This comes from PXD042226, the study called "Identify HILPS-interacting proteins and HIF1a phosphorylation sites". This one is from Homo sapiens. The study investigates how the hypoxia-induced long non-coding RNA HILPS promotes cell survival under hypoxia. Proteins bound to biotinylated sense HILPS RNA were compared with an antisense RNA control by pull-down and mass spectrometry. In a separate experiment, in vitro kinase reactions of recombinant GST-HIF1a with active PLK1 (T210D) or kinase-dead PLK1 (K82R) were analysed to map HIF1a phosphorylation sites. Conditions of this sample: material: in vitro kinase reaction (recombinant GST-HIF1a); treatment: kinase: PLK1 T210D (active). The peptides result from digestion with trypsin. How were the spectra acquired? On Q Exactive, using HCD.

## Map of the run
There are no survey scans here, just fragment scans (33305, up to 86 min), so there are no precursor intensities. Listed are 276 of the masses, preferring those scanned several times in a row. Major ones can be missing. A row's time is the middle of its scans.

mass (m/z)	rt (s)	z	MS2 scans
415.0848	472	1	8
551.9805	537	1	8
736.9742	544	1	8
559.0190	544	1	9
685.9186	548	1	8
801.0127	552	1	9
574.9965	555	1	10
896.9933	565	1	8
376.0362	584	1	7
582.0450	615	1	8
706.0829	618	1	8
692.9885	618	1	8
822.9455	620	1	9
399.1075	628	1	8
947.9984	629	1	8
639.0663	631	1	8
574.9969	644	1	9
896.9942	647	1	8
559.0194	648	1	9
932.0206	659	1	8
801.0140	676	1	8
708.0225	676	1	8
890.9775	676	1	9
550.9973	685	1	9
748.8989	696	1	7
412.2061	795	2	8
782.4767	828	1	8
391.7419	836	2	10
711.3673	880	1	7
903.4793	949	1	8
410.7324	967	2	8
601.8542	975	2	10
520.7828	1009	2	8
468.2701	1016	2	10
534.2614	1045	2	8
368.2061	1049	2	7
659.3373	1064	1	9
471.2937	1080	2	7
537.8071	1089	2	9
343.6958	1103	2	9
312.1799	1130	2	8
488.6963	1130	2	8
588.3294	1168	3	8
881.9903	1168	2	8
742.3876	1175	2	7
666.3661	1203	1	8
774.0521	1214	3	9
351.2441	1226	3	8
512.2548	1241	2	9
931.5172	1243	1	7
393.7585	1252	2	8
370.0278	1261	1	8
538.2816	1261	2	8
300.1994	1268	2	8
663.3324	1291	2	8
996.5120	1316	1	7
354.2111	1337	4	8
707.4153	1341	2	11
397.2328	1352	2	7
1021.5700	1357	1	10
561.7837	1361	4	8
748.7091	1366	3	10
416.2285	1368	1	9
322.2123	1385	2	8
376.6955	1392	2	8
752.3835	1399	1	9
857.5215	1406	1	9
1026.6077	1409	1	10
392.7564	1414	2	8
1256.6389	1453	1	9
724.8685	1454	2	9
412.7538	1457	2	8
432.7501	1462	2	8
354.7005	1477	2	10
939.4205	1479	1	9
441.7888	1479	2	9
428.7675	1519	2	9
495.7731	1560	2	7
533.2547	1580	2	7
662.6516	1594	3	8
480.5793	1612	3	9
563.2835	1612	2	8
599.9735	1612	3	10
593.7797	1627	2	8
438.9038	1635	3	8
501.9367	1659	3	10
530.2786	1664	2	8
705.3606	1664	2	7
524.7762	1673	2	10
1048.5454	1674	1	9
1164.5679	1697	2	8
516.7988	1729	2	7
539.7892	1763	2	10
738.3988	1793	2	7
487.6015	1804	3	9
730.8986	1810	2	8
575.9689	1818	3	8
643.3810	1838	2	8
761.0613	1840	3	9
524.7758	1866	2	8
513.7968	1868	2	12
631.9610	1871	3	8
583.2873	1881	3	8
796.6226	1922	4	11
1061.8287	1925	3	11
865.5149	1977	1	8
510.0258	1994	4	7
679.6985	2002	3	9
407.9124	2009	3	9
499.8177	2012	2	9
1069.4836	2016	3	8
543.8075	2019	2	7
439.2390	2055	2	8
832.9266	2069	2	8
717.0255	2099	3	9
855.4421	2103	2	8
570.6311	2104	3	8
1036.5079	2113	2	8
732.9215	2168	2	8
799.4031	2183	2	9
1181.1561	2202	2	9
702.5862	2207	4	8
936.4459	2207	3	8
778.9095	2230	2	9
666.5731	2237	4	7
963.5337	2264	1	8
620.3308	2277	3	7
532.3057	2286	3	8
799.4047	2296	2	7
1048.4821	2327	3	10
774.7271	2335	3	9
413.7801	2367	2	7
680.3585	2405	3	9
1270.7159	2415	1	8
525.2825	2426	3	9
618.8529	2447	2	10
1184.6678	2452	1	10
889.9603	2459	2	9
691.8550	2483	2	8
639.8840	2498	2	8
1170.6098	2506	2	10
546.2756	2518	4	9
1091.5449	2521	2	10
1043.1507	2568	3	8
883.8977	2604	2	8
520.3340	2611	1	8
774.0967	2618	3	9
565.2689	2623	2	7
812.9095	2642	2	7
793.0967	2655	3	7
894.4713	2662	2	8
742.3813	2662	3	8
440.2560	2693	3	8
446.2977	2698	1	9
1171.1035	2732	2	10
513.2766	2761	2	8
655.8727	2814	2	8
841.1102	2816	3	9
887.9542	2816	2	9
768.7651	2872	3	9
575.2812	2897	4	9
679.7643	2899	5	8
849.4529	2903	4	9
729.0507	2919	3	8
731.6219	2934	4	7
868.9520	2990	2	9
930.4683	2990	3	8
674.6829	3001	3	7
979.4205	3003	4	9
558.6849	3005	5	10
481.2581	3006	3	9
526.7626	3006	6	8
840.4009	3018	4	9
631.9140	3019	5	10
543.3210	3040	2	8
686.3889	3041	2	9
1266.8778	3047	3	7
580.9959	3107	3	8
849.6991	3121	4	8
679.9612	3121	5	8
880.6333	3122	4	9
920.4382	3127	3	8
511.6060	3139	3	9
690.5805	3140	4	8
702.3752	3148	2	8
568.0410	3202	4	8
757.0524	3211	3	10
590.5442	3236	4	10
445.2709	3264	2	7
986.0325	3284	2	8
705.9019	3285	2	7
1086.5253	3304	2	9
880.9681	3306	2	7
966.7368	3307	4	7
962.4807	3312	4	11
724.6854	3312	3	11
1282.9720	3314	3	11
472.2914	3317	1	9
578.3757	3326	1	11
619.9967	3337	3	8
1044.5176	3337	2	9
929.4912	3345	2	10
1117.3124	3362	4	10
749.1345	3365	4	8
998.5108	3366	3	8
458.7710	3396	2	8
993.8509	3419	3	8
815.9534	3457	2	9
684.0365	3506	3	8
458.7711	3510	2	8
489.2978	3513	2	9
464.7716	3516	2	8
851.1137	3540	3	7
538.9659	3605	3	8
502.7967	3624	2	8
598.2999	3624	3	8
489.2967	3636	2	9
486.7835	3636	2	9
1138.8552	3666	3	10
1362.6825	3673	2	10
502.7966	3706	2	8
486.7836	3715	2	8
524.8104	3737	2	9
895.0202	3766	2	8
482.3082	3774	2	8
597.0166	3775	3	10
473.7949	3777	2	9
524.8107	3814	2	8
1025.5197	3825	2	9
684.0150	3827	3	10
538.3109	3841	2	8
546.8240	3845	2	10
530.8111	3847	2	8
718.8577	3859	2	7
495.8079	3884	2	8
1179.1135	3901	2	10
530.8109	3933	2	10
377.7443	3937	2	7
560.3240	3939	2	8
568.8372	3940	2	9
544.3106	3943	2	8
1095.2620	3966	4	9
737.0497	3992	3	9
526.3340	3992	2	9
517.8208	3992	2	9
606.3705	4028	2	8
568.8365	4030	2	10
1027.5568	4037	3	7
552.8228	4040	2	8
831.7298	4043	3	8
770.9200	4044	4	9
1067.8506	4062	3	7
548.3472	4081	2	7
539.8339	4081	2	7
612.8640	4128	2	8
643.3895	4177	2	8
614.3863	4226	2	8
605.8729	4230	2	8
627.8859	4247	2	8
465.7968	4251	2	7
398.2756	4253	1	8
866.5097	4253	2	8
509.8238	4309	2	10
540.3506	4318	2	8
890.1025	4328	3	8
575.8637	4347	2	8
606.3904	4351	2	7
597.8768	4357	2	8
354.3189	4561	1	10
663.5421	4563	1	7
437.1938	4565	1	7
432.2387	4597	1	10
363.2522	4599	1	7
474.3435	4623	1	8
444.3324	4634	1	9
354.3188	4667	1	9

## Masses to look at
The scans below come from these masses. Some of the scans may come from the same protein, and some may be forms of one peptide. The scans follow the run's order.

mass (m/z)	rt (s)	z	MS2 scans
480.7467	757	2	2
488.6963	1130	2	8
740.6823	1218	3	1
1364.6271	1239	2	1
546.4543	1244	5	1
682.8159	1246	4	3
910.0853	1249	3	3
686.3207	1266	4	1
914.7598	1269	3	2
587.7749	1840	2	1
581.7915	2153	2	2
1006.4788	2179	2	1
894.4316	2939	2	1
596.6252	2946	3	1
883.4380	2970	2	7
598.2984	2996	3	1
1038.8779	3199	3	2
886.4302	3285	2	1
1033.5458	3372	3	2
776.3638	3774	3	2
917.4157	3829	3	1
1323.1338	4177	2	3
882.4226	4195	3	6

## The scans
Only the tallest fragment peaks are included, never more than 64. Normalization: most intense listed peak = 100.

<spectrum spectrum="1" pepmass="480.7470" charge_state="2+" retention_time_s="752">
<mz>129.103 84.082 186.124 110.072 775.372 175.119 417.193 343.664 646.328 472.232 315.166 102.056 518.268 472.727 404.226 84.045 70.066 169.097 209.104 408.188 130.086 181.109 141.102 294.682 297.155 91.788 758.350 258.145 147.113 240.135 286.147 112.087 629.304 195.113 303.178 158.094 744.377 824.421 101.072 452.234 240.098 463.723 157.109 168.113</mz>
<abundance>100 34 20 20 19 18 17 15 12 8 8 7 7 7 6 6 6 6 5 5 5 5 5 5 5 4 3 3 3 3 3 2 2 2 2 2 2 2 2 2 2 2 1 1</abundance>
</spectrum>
Candidate: GKEQNTQR - 0.99
Fragment assignments: y(1) at 175.119, y(2) at 303.178, y(3) at 404.226, y(4) at 518.268, y(5) at 646.328, y(6) at 775.372, y(7)++ at 452.234, b(2) at 186.124, b(3) at 315.166, y(1)-H2O at 157.109, y(1)-NH3 at 158.094, y(5)-NH3 at 629.304, y(6)-NH3 at 758.350, b(2)-H2O at 168.113, b(2)-NH3 at 169.097, b(3)-H2O at 297.155, precursor-NH3++ at 472.232, Imm-E-H2O at 84.045, Imm-K-NH3 at 84.082, Imm-Q at 101.072, Imm-E at 102.056, Imm-R-NH3 at 112.087

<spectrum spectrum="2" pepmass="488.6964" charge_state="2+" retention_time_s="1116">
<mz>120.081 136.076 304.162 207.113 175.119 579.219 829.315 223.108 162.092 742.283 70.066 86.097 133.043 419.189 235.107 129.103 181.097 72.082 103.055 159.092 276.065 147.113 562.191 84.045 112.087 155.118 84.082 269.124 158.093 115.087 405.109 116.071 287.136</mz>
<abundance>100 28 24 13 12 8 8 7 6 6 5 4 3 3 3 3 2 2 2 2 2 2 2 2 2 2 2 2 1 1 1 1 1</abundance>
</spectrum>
Candidate: FSYC[+57.0215]DER - 0.99
Fragment assignments: y(1) at 175.119, y(2) at 304.162, y(3) at 419.189, y(4) at 579.219, y(5) at 742.283, y(6) at 829.315, b(2) at 235.107, y(1)-NH3 at 158.093, y(2)-NH3 at 287.136, y(4)-NH3 at 562.191, a(2) at 207.113, internal C[+57.0215]D at 276.065, internal C[+57.0215]DE at 405.109, Imm-E-H2O at 84.045, Imm-R-NH3 at 112.087, Imm-F at 120.081, Imm-C(cam) at 133.043, Imm-Y at 136.076

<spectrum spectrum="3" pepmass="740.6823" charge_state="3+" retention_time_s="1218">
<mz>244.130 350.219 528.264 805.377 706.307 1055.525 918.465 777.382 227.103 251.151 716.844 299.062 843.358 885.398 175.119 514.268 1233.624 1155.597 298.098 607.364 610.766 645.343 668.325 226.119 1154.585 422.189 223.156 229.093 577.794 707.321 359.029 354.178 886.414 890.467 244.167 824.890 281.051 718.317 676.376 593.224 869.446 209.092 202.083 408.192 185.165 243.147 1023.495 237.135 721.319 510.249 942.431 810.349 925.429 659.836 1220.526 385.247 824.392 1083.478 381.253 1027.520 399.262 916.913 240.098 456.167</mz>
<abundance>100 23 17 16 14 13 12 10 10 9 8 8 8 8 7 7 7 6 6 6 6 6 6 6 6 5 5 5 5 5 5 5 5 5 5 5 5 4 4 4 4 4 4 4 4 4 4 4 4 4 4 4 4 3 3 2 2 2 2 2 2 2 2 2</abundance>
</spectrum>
Candidate: VLHC[+57.0215]TGHIHVYDTNSNQPQ - 0.99
Fragment assignments: y(2) at 244.130, b(3) at 350.219, b(4) at 510.249, b(6) at 668.325, b(7) at 805.377, b(8) at 918.465, b(9) at 1055.525, b(9)++ at 528.264, b(10) at 1154.585, b(10)++ at 577.794, b(12)++ at 716.844, b(14)++ at 824.392, y(2)-H2O at 226.119, y(2)-NH3 at 227.103, y(3)-H2O at 354.178, a(2) at 185.165, a(7) at 777.382, a(8) at 890.467, internal NS at 202.083, internal LH-CO at 223.156, internal HV at 237.135, internal LH at 251.151, internal HC[+57.0215] at 298.098, internal HC[+57.0215]TG at 456.167, b(14)++ 13C at 824.890, b(10) 13C at 1155.597

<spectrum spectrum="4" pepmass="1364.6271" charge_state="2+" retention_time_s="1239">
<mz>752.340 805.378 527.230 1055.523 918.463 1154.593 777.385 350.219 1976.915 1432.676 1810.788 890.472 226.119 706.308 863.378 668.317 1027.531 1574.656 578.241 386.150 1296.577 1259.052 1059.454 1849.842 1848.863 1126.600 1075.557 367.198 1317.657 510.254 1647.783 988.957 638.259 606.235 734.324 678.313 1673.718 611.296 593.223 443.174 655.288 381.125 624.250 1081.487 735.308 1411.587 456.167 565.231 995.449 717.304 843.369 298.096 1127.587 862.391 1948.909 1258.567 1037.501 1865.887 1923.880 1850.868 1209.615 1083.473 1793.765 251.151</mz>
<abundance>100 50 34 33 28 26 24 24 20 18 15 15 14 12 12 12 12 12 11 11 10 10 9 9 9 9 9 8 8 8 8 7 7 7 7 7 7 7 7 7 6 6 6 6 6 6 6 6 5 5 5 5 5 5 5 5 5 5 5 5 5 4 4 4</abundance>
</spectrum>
Compared with scan 3, this peptide measures about 508.21 Da heavier. The peaks in common include scan 3's b(3), b(4), b(6), b(7), b(8), b(9) and b(10). Moved by the same mass: scan 3's y(2) to 752.340 (y(6) here).
Candidate: VLHC[+57.0215]TGHIHVYDTNSNQPQC[+57.0215]GYK - 0.99
Fragment assignments: y(3) at 367.198, y(4) at 527.230, y(5) at 655.288, y(6) at 752.340, y(9) at 1081.487, y(11) at 1296.577, y(12) at 1411.587, y(12)++ at 706.308, y(13) at 1574.656, y(14) at 1673.718, y(15) at 1810.788, y(16) at 1923.880, y(21)++ at 1258.567, b(3) at 350.219, b(4) at 510.254, b(5) at 611.296, b(6) at 668.317, b(7) at 805.378, b(8) at 918.463, b(9) at 1055.523, b(10) at 1154.593, b(11) at 1317.657, b(12) at 1432.676, b(14) at 1647.783, b(16) at 1848.863, b(17) at 1976.915, b(17)++ at 988.957, b(18)++ at 1037.501, y(5)-NH3 at 638.259, y(6)-NH3 at 735.308, y(7)-NH3 at 863.378, y(15)-NH3 at 1793.765, a(7) at 777.385, a(8) at 890.472, a(9) at 1027.531, a(10) at 1126.600, a(17) at 1948.909, internal QP at 226.119, internal LH at 251.151, internal HC[+57.0215] at 298.096, internal C[+57.0215]GY at 381.125, internal PQC[+57.0215] at 386.150, internal PQC[+57.0215]G at 443.174, internal HC[+57.0215]TG at 456.167, internal PQC[+57.0215]GY at 606.235

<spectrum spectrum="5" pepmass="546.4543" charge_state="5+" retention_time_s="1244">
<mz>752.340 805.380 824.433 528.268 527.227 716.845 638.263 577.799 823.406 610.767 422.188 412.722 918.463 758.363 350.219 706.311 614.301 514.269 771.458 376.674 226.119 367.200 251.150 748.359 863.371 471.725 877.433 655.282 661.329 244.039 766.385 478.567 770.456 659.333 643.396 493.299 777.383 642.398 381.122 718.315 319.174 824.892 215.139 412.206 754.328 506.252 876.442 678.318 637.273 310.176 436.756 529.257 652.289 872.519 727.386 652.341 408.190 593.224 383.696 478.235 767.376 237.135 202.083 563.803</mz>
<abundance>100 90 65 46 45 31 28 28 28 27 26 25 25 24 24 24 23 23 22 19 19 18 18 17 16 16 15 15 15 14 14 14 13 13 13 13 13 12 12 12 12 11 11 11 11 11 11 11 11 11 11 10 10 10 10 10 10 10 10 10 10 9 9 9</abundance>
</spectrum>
Same neutral mass as scan 4, at another charge and at about the same time. Shared peaks include that scan's b(3), b(7), b(8), y(3), y(4), y(5), y(6) and y(12)++.
Candidate: VLHC[+57.0215]TGHIHVYDTNSNQPQC[+57.0215]GYK - 0.99
Fragment assignments: y(2) at 310.176, y(3) at 367.200, y(4) at 527.227, y(5) at 655.282, y(6) at 752.340, y(6)++ at 376.674, y(12)++ at 706.311, b(3) at 350.219, b(7) at 805.380, b(8) at 918.463, b(9)++ at 528.268, b(10)++ at 577.799, b(11)++ at 659.333, b(12)++ at 716.845, b(12)+++ at 478.235, b(13)++ at 767.376, y(5)-NH3 at 638.263, y(7)-NH3 at 863.371, b(13)-H2O++ at 758.363, a(7) at 777.383, internal NS at 202.083, internal QP at 226.119, internal HV at 237.135, internal LH at 251.150, internal C[+57.0215]GY at 381.122, b(12)+++ 13C at 478.567

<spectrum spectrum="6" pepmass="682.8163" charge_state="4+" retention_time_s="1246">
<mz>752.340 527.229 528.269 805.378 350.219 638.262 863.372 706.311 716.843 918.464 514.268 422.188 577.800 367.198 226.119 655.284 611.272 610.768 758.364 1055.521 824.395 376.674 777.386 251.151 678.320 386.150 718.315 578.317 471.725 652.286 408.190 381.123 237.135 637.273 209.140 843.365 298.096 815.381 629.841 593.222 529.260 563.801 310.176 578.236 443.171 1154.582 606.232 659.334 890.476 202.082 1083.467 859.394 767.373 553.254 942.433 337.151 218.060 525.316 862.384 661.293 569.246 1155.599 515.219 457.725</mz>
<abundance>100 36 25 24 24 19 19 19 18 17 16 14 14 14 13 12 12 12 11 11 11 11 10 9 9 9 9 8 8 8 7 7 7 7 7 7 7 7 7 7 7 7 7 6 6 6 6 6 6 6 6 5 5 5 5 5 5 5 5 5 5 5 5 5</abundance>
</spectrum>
The same neutral mass as scan 5, in a different charge state and at about the same time. Shared peaks include scan 5's b(12)++, b(13)++, y(2), y(3), y(4), y(5), y(6) and y(6)++.
Candidate: VLHC[+57.0215]TGHIHVYDTNSNQPQC[+57.0215]GYK - 0.99
Fragment assignments: y(2) at 310.176, y(3) at 367.198, y(4) at 527.229, y(5) at 655.284, y(6) at 752.340, y(6)++ at 376.674, b(3) at 350.219, b(7) at 805.378, b(8) at 918.464, b(9) at 1055.521, b(9)++ at 528.269, b(10) at 1154.582, b(10)++ at 577.800, b(11)++ at 659.334, b(12)++ at 716.843, b(13)++ at 767.373, b(14)++ at 824.395, y(5)-NH3 at 638.262, y(7)-NH3 at 863.372, b(13)-H2O++ at 758.364, b(14)-H2O++ at 815.381, b(15)-NH3++ at 859.394, a(7) at 777.386, precursor-H2O++++ at 678.320, internal NS at 202.082, internal HV-CO at 209.140, internal C[+57.0215]G at 218.060, internal QP at 226.119, internal HV at 237.135, internal LH at 251.151, internal HC[+57.0215] at 298.096, internal C[+57.0215]GY at 381.123, internal PQC[+57.0215] at 386.150, internal PQC[+57.0215]G at 443.171, internal PQC[+57.0215]GY at 606.232

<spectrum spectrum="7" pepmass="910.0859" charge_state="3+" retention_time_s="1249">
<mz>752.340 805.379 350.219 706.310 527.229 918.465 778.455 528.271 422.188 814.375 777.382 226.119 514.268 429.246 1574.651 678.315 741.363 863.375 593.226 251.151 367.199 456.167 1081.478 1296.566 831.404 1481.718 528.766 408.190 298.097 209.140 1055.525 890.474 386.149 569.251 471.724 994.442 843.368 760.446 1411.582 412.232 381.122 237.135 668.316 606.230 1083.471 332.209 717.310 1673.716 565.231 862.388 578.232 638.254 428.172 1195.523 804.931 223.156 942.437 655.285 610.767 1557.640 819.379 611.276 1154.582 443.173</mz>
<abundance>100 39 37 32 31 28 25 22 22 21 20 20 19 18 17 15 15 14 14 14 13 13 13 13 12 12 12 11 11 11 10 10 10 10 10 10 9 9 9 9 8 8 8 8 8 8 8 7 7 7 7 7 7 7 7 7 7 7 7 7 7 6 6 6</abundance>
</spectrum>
Same neutral mass as scan 6, at another charge and at about the same time. Recurring here: that scan's b(8), b(9), b(9)++, b(10), y(3), y(4), y(5) and y(6).
Candidate: VLHC[+57.0215]TGHIHVYDTNSNQPQC[+57.0215]GYK - 0.99
Fragment assignments: y(3) at 367.199, y(4) at 527.229, y(5) at 655.285, y(6) at 752.340, y(8) at 994.442, y(9) at 1081.478, y(10) at 1195.523, y(11) at 1296.566, y(12) at 1411.582, y(12)++ at 706.310, y(13) at 1574.651, y(14) at 1673.716, b(3) at 350.219, b(6) at 668.316, b(7) at 805.379, b(8) at 918.465, b(9) at 1055.525, b(9)++ at 528.271, b(10) at 1154.582, y(5)-NH3 at 638.254, y(7)-NH3 at 863.375, y(13)-NH3 at 1557.640, b(3)-H2O at 332.209, a(7) at 777.382, a(8) at 890.474, internal HV-CO at 209.140, internal LH-CO at 223.156, internal QP at 226.119, internal HV at 237.135, internal LH at 251.151, internal HC[+57.0215] at 298.097, internal C[+57.0215]GY at 381.122, internal PQC[+57.0215] at 386.149, internal PQC[+57.0215]G at 443.173, internal HC[+57.0215]TG at 456.167

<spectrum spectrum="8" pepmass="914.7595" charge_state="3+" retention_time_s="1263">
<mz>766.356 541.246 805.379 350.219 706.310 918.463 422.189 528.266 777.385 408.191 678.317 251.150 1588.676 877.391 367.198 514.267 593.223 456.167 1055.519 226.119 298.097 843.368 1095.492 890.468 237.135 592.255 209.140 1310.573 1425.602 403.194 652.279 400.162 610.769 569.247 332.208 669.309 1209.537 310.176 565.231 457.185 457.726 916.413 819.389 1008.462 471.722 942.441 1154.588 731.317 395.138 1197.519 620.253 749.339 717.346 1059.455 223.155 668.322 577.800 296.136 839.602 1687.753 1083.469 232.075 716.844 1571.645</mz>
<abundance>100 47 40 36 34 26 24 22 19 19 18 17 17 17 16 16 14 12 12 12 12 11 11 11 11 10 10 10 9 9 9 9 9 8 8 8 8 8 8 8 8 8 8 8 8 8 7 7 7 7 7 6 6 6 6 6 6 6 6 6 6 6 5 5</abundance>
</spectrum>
Against scan 4, this peptide measures about 14.02 Da heavier. The peaks in common include scan 4's b(3), b(6), b(7), b(8), b(9), b(10) and y(3). Shifted by that mass: that scan's y(4) to 541.246, y(5) to 669.309, y(6) to 766.356, y(9) to 1095.492, y(11) to 1310.573.
Candidate: VLHC[+57.0215]TGHIHVYDTNSNQPQC[+71.0371]GYK - 0.90
Fragment assignments: y(2) at 310.176, y(3) at 367.198, y(4) at 541.246, y(5) at 669.309, y(6) at 766.356, y(8) at 1008.462, y(9) at 1095.492, y(10) at 1209.537, y(11) at 1310.573, y(12) at 1425.602, y(13) at 1588.676, y(14) at 1687.753, b(3) at 350.219, b(6) at 668.322, b(7) at 805.379, b(7)++ at 403.194, b(8) at 918.463, b(9) at 1055.519, b(9)++ at 528.266, b(10) at 1154.588, b(10)++ at 577.800, b(12)++ at 716.844, y(5)-NH3 at 652.279, y(6)-NH3 at 749.339, y(7)-NH3 at 877.391, y(13)-NH3 at 1571.645, b(3)-H2O at 332.208, b(16)-NH3++ at 916.413, a(7) at 777.385, a(8) at 890.468, internal HV-CO at 209.140, internal LH-CO at 223.155, internal QP at 226.119, internal C[+71.0371]G at 232.075, internal HV at 237.135, internal LH at 251.150, internal TGH at 296.136, internal HC[+57.0215] at 298.097, internal C[+71.0371]GY at 395.138, internal HC[+57.0215]TG at 456.167, internal PQC[+71.0371]G at 457.185, internal PQC[+71.0371]GY at 620.253, b(12)++ 13C at 717.346

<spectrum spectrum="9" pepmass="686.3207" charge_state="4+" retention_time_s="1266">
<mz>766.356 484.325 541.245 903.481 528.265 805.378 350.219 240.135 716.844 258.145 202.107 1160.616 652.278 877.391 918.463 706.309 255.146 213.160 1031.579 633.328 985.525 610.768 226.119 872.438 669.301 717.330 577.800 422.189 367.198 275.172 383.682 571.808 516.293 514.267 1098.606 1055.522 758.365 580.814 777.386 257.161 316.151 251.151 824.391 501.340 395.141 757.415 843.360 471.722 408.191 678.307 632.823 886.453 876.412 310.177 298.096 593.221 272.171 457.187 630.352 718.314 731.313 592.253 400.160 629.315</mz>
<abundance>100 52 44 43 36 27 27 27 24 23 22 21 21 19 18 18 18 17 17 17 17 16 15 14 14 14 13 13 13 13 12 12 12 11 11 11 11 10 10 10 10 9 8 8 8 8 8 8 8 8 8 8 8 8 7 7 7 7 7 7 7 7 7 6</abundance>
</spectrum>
The same neutral mass as scan 8, in a different charge state and at about the same time. The peaks in common include scan 8's b(9)++, b(10)++, b(12)++, y(2), y(3), y(4), y(5) and y(6).
Candidate: VLHC[+57.0215]TGHIHVYDTNSNQPQC[+71.0371]GYK - 0.90
Fragment assignments: y(2) at 310.177, y(3) at 367.198, y(4) at 541.245, y(5) at 669.301, y(6) at 766.356, y(6)++ at 383.682, b(2) at 213.160, b(3) at 350.219, b(7) at 805.378, b(8) at 918.463, b(9) at 1055.522, b(9)++ at 528.265, b(10)++ at 577.800, b(12)++ at 716.844, b(14)++ at 824.391, y(5)-NH3 at 652.278, y(7)-NH3 at 877.391, b(13)-H2O++ at 758.365, a(7) at 777.386, internal QP at 226.119, internal LH at 251.151, internal HC[+57.0215] at 298.096, internal C[+71.0371]GY at 395.141, internal PQC[+71.0371]G at 457.187

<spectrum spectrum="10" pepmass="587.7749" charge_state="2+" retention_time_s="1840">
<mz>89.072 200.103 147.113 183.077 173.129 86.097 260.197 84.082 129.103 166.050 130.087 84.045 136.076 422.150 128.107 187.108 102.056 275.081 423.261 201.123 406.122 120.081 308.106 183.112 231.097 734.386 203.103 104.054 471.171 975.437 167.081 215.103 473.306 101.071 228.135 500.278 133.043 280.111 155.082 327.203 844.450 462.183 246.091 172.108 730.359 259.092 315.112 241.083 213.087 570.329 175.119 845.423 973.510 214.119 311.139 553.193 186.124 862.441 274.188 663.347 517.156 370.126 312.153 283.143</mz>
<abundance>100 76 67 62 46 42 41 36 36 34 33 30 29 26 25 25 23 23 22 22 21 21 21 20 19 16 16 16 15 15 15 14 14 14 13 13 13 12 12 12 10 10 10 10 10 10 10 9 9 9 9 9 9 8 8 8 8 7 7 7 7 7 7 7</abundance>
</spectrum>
Candidate: AQMNC[+57.0215]FYLK - 0.99
Fragment assignments: y(1) at 147.113, y(2) at 260.197, y(3) at 423.261, y(4) at 570.329, y(5) at 730.359, y(7) at 975.437, b(2) at 200.103, y(1)-H2O at 129.103, y(1)-NH3 at 130.087, b(2)-NH3 at 183.077, a(2) at 172.108, internal MNC[+57.0215] at 406.122, internal NC[+57.0215]F at 422.150, internal C[+57.0215]FY at 471.171, internal MNC[+57.0215]F at 553.193, Imm-Q-NH3 at 84.045, Imm-K-NH3 at 84.082, Imm-L/I at 86.097, Imm-Q at 101.071, Imm-M at 104.054, Imm-F at 120.081, Imm-C(cam) at 133.043, Imm-Y at 136.076

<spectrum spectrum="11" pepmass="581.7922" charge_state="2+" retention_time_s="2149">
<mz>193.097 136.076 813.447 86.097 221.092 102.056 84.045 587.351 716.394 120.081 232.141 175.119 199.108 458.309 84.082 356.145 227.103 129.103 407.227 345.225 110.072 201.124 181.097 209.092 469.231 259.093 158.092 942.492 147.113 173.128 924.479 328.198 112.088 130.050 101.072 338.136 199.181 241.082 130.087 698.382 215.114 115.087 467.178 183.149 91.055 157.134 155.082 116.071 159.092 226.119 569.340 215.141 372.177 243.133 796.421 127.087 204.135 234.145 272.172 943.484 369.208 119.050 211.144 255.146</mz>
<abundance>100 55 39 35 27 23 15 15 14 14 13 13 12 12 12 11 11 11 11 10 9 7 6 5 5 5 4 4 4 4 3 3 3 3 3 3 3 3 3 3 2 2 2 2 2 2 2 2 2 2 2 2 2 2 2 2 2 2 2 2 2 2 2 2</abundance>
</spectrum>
Candidate: GYEPEELLGR - 0.99
Fragment assignments: y(1) at 175.119, y(2) at 232.141, y(3) at 345.225, y(4) at 458.309, y(5) at 587.351, y(6) at 716.394, y(7) at 813.447, y(7)++ at 407.227, y(8) at 942.492, b(2) at 221.092, y(1)-NH3 at 158.092, y(2)-NH3 at 215.114, y(3)-NH3 at 328.198, y(5)-H2O at 569.340, y(6)-H2O at 698.382, y(7)-NH3 at 796.421, y(8)-H2O at 924.479, a(2) at 193.097, internal EP-CO at 199.108, internal EP-H2O at 209.092, internal EL-CO at 215.141, internal EP at 227.103, internal EE-H2O at 241.082, internal EL at 243.133, internal EE at 259.093, internal EPE-H2O at 338.136, internal EPE at 356.145, internal EEL at 372.177, internal PEEL at 469.231, Imm-E-H2O at 84.045, Imm-L/I at 86.097, Imm-E at 102.056, Imm-R-NH3 at 112.088, Imm-Y at 136.076

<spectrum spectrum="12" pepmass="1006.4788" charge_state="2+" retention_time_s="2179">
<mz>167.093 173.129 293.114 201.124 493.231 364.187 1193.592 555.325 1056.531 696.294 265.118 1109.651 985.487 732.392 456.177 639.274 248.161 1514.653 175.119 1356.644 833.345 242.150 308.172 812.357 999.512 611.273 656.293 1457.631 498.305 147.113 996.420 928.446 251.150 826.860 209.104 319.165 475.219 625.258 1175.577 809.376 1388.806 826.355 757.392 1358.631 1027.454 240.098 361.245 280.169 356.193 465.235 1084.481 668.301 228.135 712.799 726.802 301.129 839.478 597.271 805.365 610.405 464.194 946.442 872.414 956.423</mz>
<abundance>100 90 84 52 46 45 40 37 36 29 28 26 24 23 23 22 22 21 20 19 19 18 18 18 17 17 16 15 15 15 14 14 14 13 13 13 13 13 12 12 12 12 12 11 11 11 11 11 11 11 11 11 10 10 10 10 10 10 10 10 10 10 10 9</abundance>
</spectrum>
Candidate: SIYEYYHALDSDH[+57.0215]LTK - 0.55 or SIYEYYHALDSD[+57.0215]HLTK - 0.15
Fragment assignments (first sequence): y(1) at 147.113, y(2) at 248.161, y(3) at 361.245, y(4) at 555.325, y(6) at 757.392, y(7) at 872.414, y(8) at 985.487, y(9) at 1056.531, y(10) at 1193.592, y(11) at 1356.644, b(2) at 201.124, b(3) at 364.187, b(4) at 493.231, b(5) at 656.293, b(7) at 956.423, b(8) at 1027.454, b(12) at 1457.631, b(13)++ at 826.355, y(10)-H2O at 1175.577, b(4)-H2O at 475.219, a(2) at 173.129, a(4) at 465.235, internal HA at 209.104, internal YE-CO at 265.118, internal YE at 293.114, internal YH at 301.129, internal H[+57.0215]L at 308.172, internal YEY at 456.177, internal YYH at 464.194, b(13)++ 13C at 826.860

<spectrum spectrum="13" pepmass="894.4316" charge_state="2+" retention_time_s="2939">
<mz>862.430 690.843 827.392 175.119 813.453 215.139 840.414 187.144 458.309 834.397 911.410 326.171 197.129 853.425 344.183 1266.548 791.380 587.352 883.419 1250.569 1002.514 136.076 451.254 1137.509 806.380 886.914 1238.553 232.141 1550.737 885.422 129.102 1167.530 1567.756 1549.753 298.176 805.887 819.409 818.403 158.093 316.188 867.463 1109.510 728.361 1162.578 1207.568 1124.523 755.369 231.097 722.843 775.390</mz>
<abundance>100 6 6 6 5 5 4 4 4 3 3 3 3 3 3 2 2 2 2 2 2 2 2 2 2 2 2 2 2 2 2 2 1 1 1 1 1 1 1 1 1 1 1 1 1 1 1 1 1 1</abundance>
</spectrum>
Relative to scan 11, this peptide measures about 625.28 Da heavier. The peaks in common include that scan's y(1), y(2), y(4), y(5) and y(7).
Candidate: ITELM[+15.9949]GYEPEELLGR + a sodium ion in place of a proton (+21.982 Da) (site open) - 0.90
Fragment assignments: y(1) at 175.119, y(2) at 232.141, y(4) at 458.309, y(5) at 587.352, y(7) at 813.453, y(12)++ at 722.843, b(2) at 215.139, b(3) at 344.183, y(1)-NH3 at 158.093, y(10)-NH3 at 1167.530, y(12)-CH4SO++ at 690.843, b(2)-H2O at 197.129, b(3)-H2O at 326.171, b(7)-H2O at 806.380, b(8)-CH4SO at 911.410, b(10)-CH4SO at 1137.509, b(11)-CH4SO at 1266.548, a(2) at 187.144, a(3) at 316.188, precursor-CH4SO++ at 862.430, precursor-H2O++ at 885.422, Imm-Y at 136.076

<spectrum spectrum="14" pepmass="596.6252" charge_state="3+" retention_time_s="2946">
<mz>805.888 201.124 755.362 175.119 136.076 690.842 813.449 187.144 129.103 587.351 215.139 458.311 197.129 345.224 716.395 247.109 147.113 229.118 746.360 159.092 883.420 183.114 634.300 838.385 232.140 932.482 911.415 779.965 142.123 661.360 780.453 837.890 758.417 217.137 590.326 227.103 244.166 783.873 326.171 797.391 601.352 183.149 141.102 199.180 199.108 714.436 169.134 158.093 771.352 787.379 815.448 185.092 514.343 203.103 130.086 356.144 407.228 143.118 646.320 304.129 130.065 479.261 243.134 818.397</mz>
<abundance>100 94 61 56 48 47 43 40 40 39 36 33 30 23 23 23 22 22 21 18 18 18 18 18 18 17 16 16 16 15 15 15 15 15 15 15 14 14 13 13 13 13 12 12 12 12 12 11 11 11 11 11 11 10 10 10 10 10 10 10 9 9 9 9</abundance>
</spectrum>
Same neutral mass as scan 13, at another charge and at about the same time. Shared peaks include that scan's b(2), y(1), y(2), y(4), y(5) and y(7).
Candidate: ITELM[+15.9949]GYEPEELLGR + a sodium ion in place of a proton (+21.982 Da) (site open) - 0.90
Fragment assignments: y(1) at 175.119, y(2) at 232.140, y(3) at 345.224, y(4) at 458.311, y(5) at 587.351, y(6) at 716.395, y(7) at 813.449, y(7)++ at 407.228, y(14)++ at 837.890, b(2) at 215.139, y(1)-NH3 at 158.093, y(14)-CH4SO++ at 805.888, b(2)-H2O at 197.129, b(3)-H2O at 326.171, b(8)-CH4SO at 911.415, a(2) at 187.144, internal PEE at 356.144, Imm-Y at 136.076, y(14)++ 13C at 838.385

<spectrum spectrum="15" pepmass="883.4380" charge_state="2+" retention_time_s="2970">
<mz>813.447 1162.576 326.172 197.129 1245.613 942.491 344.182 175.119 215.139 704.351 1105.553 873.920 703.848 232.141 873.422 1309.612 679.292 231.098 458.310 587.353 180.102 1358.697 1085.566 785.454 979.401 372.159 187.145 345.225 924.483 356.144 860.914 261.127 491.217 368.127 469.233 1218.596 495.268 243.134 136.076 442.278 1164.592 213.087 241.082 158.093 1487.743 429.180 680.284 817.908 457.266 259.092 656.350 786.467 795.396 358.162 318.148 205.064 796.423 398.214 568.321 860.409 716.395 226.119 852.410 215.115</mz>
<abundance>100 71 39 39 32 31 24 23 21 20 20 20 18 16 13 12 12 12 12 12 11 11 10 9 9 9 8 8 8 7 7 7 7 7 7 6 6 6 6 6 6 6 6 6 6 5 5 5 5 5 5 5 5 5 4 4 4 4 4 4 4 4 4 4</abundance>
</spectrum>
Against scan 13, this peptide measures about 21.99 Da lighter. The peaks in common include that scan's b(2), b(3), y(1), y(2), y(4), y(5) and y(7).
Candidate: ITELM[+15.9949]GYEPEELLGR - 0.99
Fragment assignments: y(1) at 175.119, y(2) at 232.141, y(3) at 345.225, y(4) at 458.310, y(5) at 587.353, y(6) at 716.395, y(7) at 813.447, y(8) at 942.491, y(9) at 1105.553, y(10) at 1162.576, y(11) at 1309.612, b(2) at 215.139, b(3) at 344.182, b(4) at 457.266, y(1)-NH3 at 158.093, y(2)-NH3 at 215.115, y(7)-NH3 at 796.423, y(8)-H2O at 924.483, y(11)-CH4SO at 1245.613, y(12)-CH4SO at 1358.697, y(13)-CH4SO at 1487.743, b(2)-H2O at 197.129, b(3)-H2O at 326.172, a(2) at 187.145, internal M[+15.9949]G at 205.064, internal TE-H2O at 213.087, internal TE at 231.098, internal EE-H2O at 241.082, internal EL at 243.134, internal EE at 259.092, internal LM[+15.9949] at 261.127, internal LM[+15.9949]G at 318.148, internal EPE at 356.144, internal M[+15.9949]GY at 368.127, internal PEEL at 469.233, internal TELM[+15.9949] at 491.217, Imm-Y at 136.076

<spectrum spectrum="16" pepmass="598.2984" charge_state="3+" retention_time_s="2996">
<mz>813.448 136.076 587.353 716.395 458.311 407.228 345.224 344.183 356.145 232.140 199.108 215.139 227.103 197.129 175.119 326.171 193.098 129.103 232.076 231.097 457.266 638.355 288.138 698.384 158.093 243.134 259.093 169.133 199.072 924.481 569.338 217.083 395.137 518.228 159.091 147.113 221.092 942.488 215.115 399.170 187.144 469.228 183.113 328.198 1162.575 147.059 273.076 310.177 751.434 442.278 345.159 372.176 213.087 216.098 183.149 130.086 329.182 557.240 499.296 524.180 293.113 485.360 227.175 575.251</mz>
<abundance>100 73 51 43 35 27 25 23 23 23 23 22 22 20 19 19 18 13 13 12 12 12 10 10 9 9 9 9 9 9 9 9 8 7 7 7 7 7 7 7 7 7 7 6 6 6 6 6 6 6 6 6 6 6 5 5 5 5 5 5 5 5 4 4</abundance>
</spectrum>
Candidate: unidentified

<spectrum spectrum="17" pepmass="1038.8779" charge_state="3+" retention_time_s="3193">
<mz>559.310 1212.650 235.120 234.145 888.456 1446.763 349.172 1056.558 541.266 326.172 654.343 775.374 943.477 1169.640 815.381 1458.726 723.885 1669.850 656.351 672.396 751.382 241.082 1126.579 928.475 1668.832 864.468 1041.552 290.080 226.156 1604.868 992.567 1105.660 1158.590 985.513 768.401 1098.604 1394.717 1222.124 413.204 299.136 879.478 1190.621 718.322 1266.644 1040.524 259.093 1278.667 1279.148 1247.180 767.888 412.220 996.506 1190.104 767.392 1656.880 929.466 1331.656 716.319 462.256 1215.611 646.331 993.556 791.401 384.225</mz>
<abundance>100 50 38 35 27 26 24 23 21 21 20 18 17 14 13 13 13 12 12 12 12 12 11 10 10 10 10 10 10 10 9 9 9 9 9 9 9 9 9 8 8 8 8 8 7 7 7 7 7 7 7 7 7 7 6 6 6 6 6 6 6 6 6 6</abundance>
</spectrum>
Candidate: KPPM[+15.9949]TC[+57.0215]LVLIC[+57.0215]EPIPHPSNIEIPLDSK - 0.90
Fragment assignments: y(2) at 234.145, y(3) at 349.172, y(4) at 462.256, y(5) at 559.310, y(6) at 672.396, y(11) at 1212.650, y(13) at 1446.763, y(13)++ at 723.885, b(2) at 226.156, b(8) at 943.477, b(9) at 1056.558, b(10) at 1169.640, b(12) at 1458.726, b(21)++ at 1222.124, b(22)++ at 1278.667, b(8)-CH4SO at 879.478, b(9)-CH4SO at 992.567, b(12)-CH4SO at 1394.717, b(14)-CH4SO at 1604.868, internal PH at 235.120, internal C[+57.0215]E at 290.080, internal PSN at 299.136, internal PLD at 326.172, internal PSNI at 412.220, internal PLDS at 413.204, internal PSNIE at 541.266, internal PHPSNI at 646.331, internal PSNIEI at 654.343

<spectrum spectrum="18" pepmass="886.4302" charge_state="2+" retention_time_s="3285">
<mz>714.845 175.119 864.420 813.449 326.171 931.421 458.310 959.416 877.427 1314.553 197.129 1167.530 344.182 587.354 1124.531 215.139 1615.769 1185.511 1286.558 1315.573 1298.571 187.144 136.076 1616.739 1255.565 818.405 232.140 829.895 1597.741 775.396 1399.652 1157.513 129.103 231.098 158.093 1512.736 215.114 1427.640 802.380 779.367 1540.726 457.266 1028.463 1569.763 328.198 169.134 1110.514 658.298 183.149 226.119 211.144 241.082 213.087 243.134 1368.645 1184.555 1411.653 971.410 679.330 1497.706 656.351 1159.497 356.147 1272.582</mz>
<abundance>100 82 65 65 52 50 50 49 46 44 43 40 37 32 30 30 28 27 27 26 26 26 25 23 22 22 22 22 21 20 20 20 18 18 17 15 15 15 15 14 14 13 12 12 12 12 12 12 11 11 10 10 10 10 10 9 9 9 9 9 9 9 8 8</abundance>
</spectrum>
Candidate: no reliable match

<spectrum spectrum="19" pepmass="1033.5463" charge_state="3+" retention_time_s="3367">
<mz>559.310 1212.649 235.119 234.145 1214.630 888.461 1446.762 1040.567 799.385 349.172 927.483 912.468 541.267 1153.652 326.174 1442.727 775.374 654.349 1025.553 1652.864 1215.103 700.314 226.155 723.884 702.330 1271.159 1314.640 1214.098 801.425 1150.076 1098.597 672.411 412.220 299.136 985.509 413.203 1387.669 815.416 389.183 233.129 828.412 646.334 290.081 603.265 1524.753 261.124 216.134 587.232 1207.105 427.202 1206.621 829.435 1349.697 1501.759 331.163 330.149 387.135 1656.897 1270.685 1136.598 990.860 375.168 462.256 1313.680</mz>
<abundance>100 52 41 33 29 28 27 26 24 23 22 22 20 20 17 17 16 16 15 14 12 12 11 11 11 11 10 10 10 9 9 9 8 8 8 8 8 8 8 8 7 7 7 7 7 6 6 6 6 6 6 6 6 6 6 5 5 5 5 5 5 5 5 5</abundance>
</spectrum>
Against scan 17, this peptide measures about 15.99 Da lighter. The peaks in common include that scan's b(2), y(2), y(3), y(4), y(5), y(11), y(13) and y(13)++. Shifted by that mass: that scan's b(8) to 927.483, b(9) to 1040.567, b(10) to 1153.652, b(12) to 1442.727.
Candidate: KPPMTC[+57.0215]LVLIC[+57.0215]EPIPHPSNIEIPLDSK - 0.99
Fragment assignments: y(2) at 234.145, y(3) at 349.172, y(4) at 462.256, y(5) at 559.310, y(11) at 1212.649, y(12) at 1349.697, y(13) at 1446.762, y(13)++ at 723.884, y(15) at 1656.897, b(2) at 226.155, b(7) at 828.412, b(8) at 927.483, b(9) at 1040.567, b(10) at 1153.652, b(11) at 1313.680, b(12) at 1442.727, b(14) at 1652.864, y(2)-H2O at 216.134, y(3)-H2O at 331.163, internal PH at 235.119, internal C[+57.0215]E at 290.081, internal PSN at 299.136, internal PLD at 326.174, internal PMT at 330.149, internal TC[+57.0215]L at 375.168, internal C[+57.0215]EP at 387.135, internal PSNI at 412.220, internal PLDS at 413.203, internal PPMT at 427.202, internal PPMTC[+57.0215] at 587.232, internal PMTC[+57.0215]L at 603.265, internal PHPSNI at 646.334, internal PSNIEI at 654.349, internal PPMTC[+57.0215]L at 700.314, internal PMTC[+57.0215]LV at 702.330

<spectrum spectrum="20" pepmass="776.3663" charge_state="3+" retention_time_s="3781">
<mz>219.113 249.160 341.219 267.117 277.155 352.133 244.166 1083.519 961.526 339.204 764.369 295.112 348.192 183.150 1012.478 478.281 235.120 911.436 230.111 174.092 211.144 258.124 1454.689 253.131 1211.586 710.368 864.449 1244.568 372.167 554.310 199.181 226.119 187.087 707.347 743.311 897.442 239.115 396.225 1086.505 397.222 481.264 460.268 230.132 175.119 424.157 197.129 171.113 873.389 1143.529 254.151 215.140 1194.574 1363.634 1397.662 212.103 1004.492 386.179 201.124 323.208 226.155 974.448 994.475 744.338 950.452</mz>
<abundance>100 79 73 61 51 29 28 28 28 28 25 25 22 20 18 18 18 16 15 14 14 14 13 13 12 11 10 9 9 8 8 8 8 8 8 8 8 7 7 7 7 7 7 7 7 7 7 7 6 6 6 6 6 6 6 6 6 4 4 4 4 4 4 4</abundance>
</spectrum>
Candidate: YMGLTQFELTGHSVFDFTHP - 0.90
Fragment assignments: y(2) at 253.131, y(9) at 1086.505, y(10) at 1143.529, y(11) at 1244.568, b(2) at 295.112, b(3) at 352.133, b(9) at 1083.519, y(2)-H2O at 235.120, a(2) at 267.117

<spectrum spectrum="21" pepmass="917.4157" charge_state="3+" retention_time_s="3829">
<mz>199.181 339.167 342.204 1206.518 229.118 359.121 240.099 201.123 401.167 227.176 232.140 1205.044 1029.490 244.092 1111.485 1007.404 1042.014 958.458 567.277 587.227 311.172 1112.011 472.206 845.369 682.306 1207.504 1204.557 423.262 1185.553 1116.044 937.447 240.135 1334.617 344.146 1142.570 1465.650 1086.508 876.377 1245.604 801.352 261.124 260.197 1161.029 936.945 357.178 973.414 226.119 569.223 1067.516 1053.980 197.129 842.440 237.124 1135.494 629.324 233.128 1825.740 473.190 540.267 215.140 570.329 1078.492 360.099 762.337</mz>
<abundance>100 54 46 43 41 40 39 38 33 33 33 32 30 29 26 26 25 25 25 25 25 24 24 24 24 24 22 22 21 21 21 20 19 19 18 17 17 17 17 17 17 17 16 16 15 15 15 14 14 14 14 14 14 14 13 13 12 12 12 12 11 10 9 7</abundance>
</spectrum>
Candidate: LLDAGDLDIEDDMKAQM[+31.9898]NC[+57.0215]FYLK - 0.40
Fragment assignments: y(2) at 260.197, y(3) at 423.262, y(4) at 570.329, y(8) at 1135.494, y(9) at 1206.518, y(10) at 1334.617, y(11) at 1465.650, b(2) at 227.176, b(3) at 342.204, b(6)-H2O at 567.277, a(2) at 199.181, internal DAG at 244.092, internal DLD at 344.146, internal LDAG at 357.178, internal DAGD at 359.121, internal GDLD at 401.167, internal DIED at 473.190

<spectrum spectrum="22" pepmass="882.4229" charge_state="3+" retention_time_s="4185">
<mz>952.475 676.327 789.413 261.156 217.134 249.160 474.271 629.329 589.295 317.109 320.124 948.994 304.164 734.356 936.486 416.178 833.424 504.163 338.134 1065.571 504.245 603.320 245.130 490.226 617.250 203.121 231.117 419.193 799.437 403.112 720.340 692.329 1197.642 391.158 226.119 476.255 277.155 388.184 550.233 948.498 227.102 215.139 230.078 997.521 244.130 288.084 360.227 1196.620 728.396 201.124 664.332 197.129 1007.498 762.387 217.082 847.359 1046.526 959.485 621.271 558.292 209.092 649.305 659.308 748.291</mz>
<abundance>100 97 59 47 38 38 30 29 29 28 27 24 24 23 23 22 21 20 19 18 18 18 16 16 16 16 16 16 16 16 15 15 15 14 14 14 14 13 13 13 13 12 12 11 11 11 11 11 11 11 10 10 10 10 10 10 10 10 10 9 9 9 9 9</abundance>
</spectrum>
Candidate: ALDGFVMVLTDDGDMIYISDNVNK - 0.99
Fragment assignments: y(2) at 261.156, y(3) at 360.227, y(4) at 474.271, y(5) at 589.295, y(6) at 676.327, y(7) at 789.413, y(8) at 952.475, b(5) at 504.245, b(6) at 603.320, b(7) at 734.356, b(8) at 833.424, y(2)-NH3 at 244.130, a(5) at 476.255, internal DDG at 288.084, internal GFV at 304.164, internal SDN at 317.109, internal DGF at 320.124, internal DDGD at 403.112, internal SDNV at 416.178, internal DGFV at 419.193

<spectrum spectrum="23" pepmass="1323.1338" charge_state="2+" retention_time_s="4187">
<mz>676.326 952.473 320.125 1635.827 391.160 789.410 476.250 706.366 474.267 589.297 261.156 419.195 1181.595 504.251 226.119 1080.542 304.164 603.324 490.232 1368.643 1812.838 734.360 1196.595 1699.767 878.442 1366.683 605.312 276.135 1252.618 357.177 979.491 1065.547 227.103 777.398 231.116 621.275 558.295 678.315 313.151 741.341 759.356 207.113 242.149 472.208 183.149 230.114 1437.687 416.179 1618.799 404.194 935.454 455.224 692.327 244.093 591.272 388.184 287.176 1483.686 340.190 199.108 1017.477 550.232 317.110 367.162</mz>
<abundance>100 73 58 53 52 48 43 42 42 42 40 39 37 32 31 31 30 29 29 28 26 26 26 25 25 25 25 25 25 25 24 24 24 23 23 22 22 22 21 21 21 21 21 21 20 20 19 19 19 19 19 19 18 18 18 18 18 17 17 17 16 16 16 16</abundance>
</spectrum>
Same neutral mass as scan 22, at another charge and at about the same time. The peaks in common include that scan's b(6), b(7), y(2), y(4), y(5), y(6), y(7) and y(8).
Candidate: ALDGFVMVLTDDGDMIYISDNVNK - 0.99
Fragment assignments: y(2) at 261.156, y(4) at 474.267, y(5) at 589.297, y(6) at 676.326, y(7) at 789.410, y(8) at 952.473, y(9) at 1065.547, y(10) at 1196.595, y(12) at 1368.643, y(13) at 1483.686, y(15) at 1699.767, y(16) at 1812.838, b(4) at 357.177, b(5) at 504.251, b(6) at 603.324, b(7) at 734.360, y(8)-NH3 at 935.454, a(5) at 476.250, internal GFV at 304.164, internal SDN at 317.110, internal DGF at 320.125, internal SDNV at 416.179, internal DGFV at 419.195

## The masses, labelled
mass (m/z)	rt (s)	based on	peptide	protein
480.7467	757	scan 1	GKEQNTQR	HIF1A
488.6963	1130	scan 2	FSYC[+57.0215]DER	HIF1A
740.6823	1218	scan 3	VLHC[+57.0215]TGHIHVYDTNSNQPQ	HIF1A
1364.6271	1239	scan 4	VLHC[+57.0215]TGHIHVYDTNSNQPQC[+57.0215]GYK	HIF1A
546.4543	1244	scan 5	VLHC[+57.0215]TGHIHVYDTNSNQPQC[+57.0215]GYK	HIF1A
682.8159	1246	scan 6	VLHC[+57.0215]TGHIHVYDTNSNQPQC[+57.0215]GYK	HIF1A
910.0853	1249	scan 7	VLHC[+57.0215]TGHIHVYDTNSNQPQC[+57.0215]GYK	HIF1A
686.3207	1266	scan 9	VLHC[+57.0215]TGHIHVYDTNSNQPQC[+71.0371]GYK	HIF1A
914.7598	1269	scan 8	VLHC[+57.0215]TGHIHVYDTNSNQPQC[+71.0371]GYK	HIF1A
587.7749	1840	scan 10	AQMNC[+57.0215]FYLK	HIF1A
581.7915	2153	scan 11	GYEPEELLGR	HIF1A
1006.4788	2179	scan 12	SIYEYYHALDSDH[+57.0215]LTK (uncertain)	HIF1A, if the peptide is right
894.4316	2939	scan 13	ITELM[+15.9949]GYEPEELLGR and a sodium ion in place of a proton (+21.982 Da), position not fixed by the fragments	HIF1A
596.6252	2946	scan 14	ITELM[+15.9949]GYEPEELLGR and a sodium ion in place of a proton (+21.982 Da), position not fixed by the fragments	HIF1A
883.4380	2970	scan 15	ITELM[+15.9949]GYEPEELLGR	HIF1A
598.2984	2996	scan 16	not assigned	-
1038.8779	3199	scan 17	KPPM[+15.9949]TC[+57.0215]LVLIC[+57.0215]EPIPHPSNIEIPLDSK	HIF1A
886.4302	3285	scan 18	not assigned	-
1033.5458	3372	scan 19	KPPMTC[+57.0215]LVLIC[+57.0215]EPIPHPSNIEIPLDSK	HIF1A
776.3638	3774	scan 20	YMGLTQFELTGHSVFDFTHP	HIF1A
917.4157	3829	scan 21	LLDAGDLDIEDDMKAQM[+31.9898]NC[+57.0215]FYLK (only a guess)	HIF1A, if the peptide is right
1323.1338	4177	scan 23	ALDGFVMVLTDDGDMIYISDNVNK	HIF1A
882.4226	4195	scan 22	ALDGFVMVLTDDGDMIYISDNVNK	HIF1A

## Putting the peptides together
- Scans 1, 2, 3, 4, 5, 6, 7, 8, 9, 10, 11, 13, 14, 15, 17, 19, 20, 22 and 23: 10 peptides of Hypoxia-inducible factor 1-alpha (HIF1A, Q16665). These scans cover residues 86-138, 158-165, 191-240 and 252-273 of its 826 residues. Scans 12 and 21 may belong here too.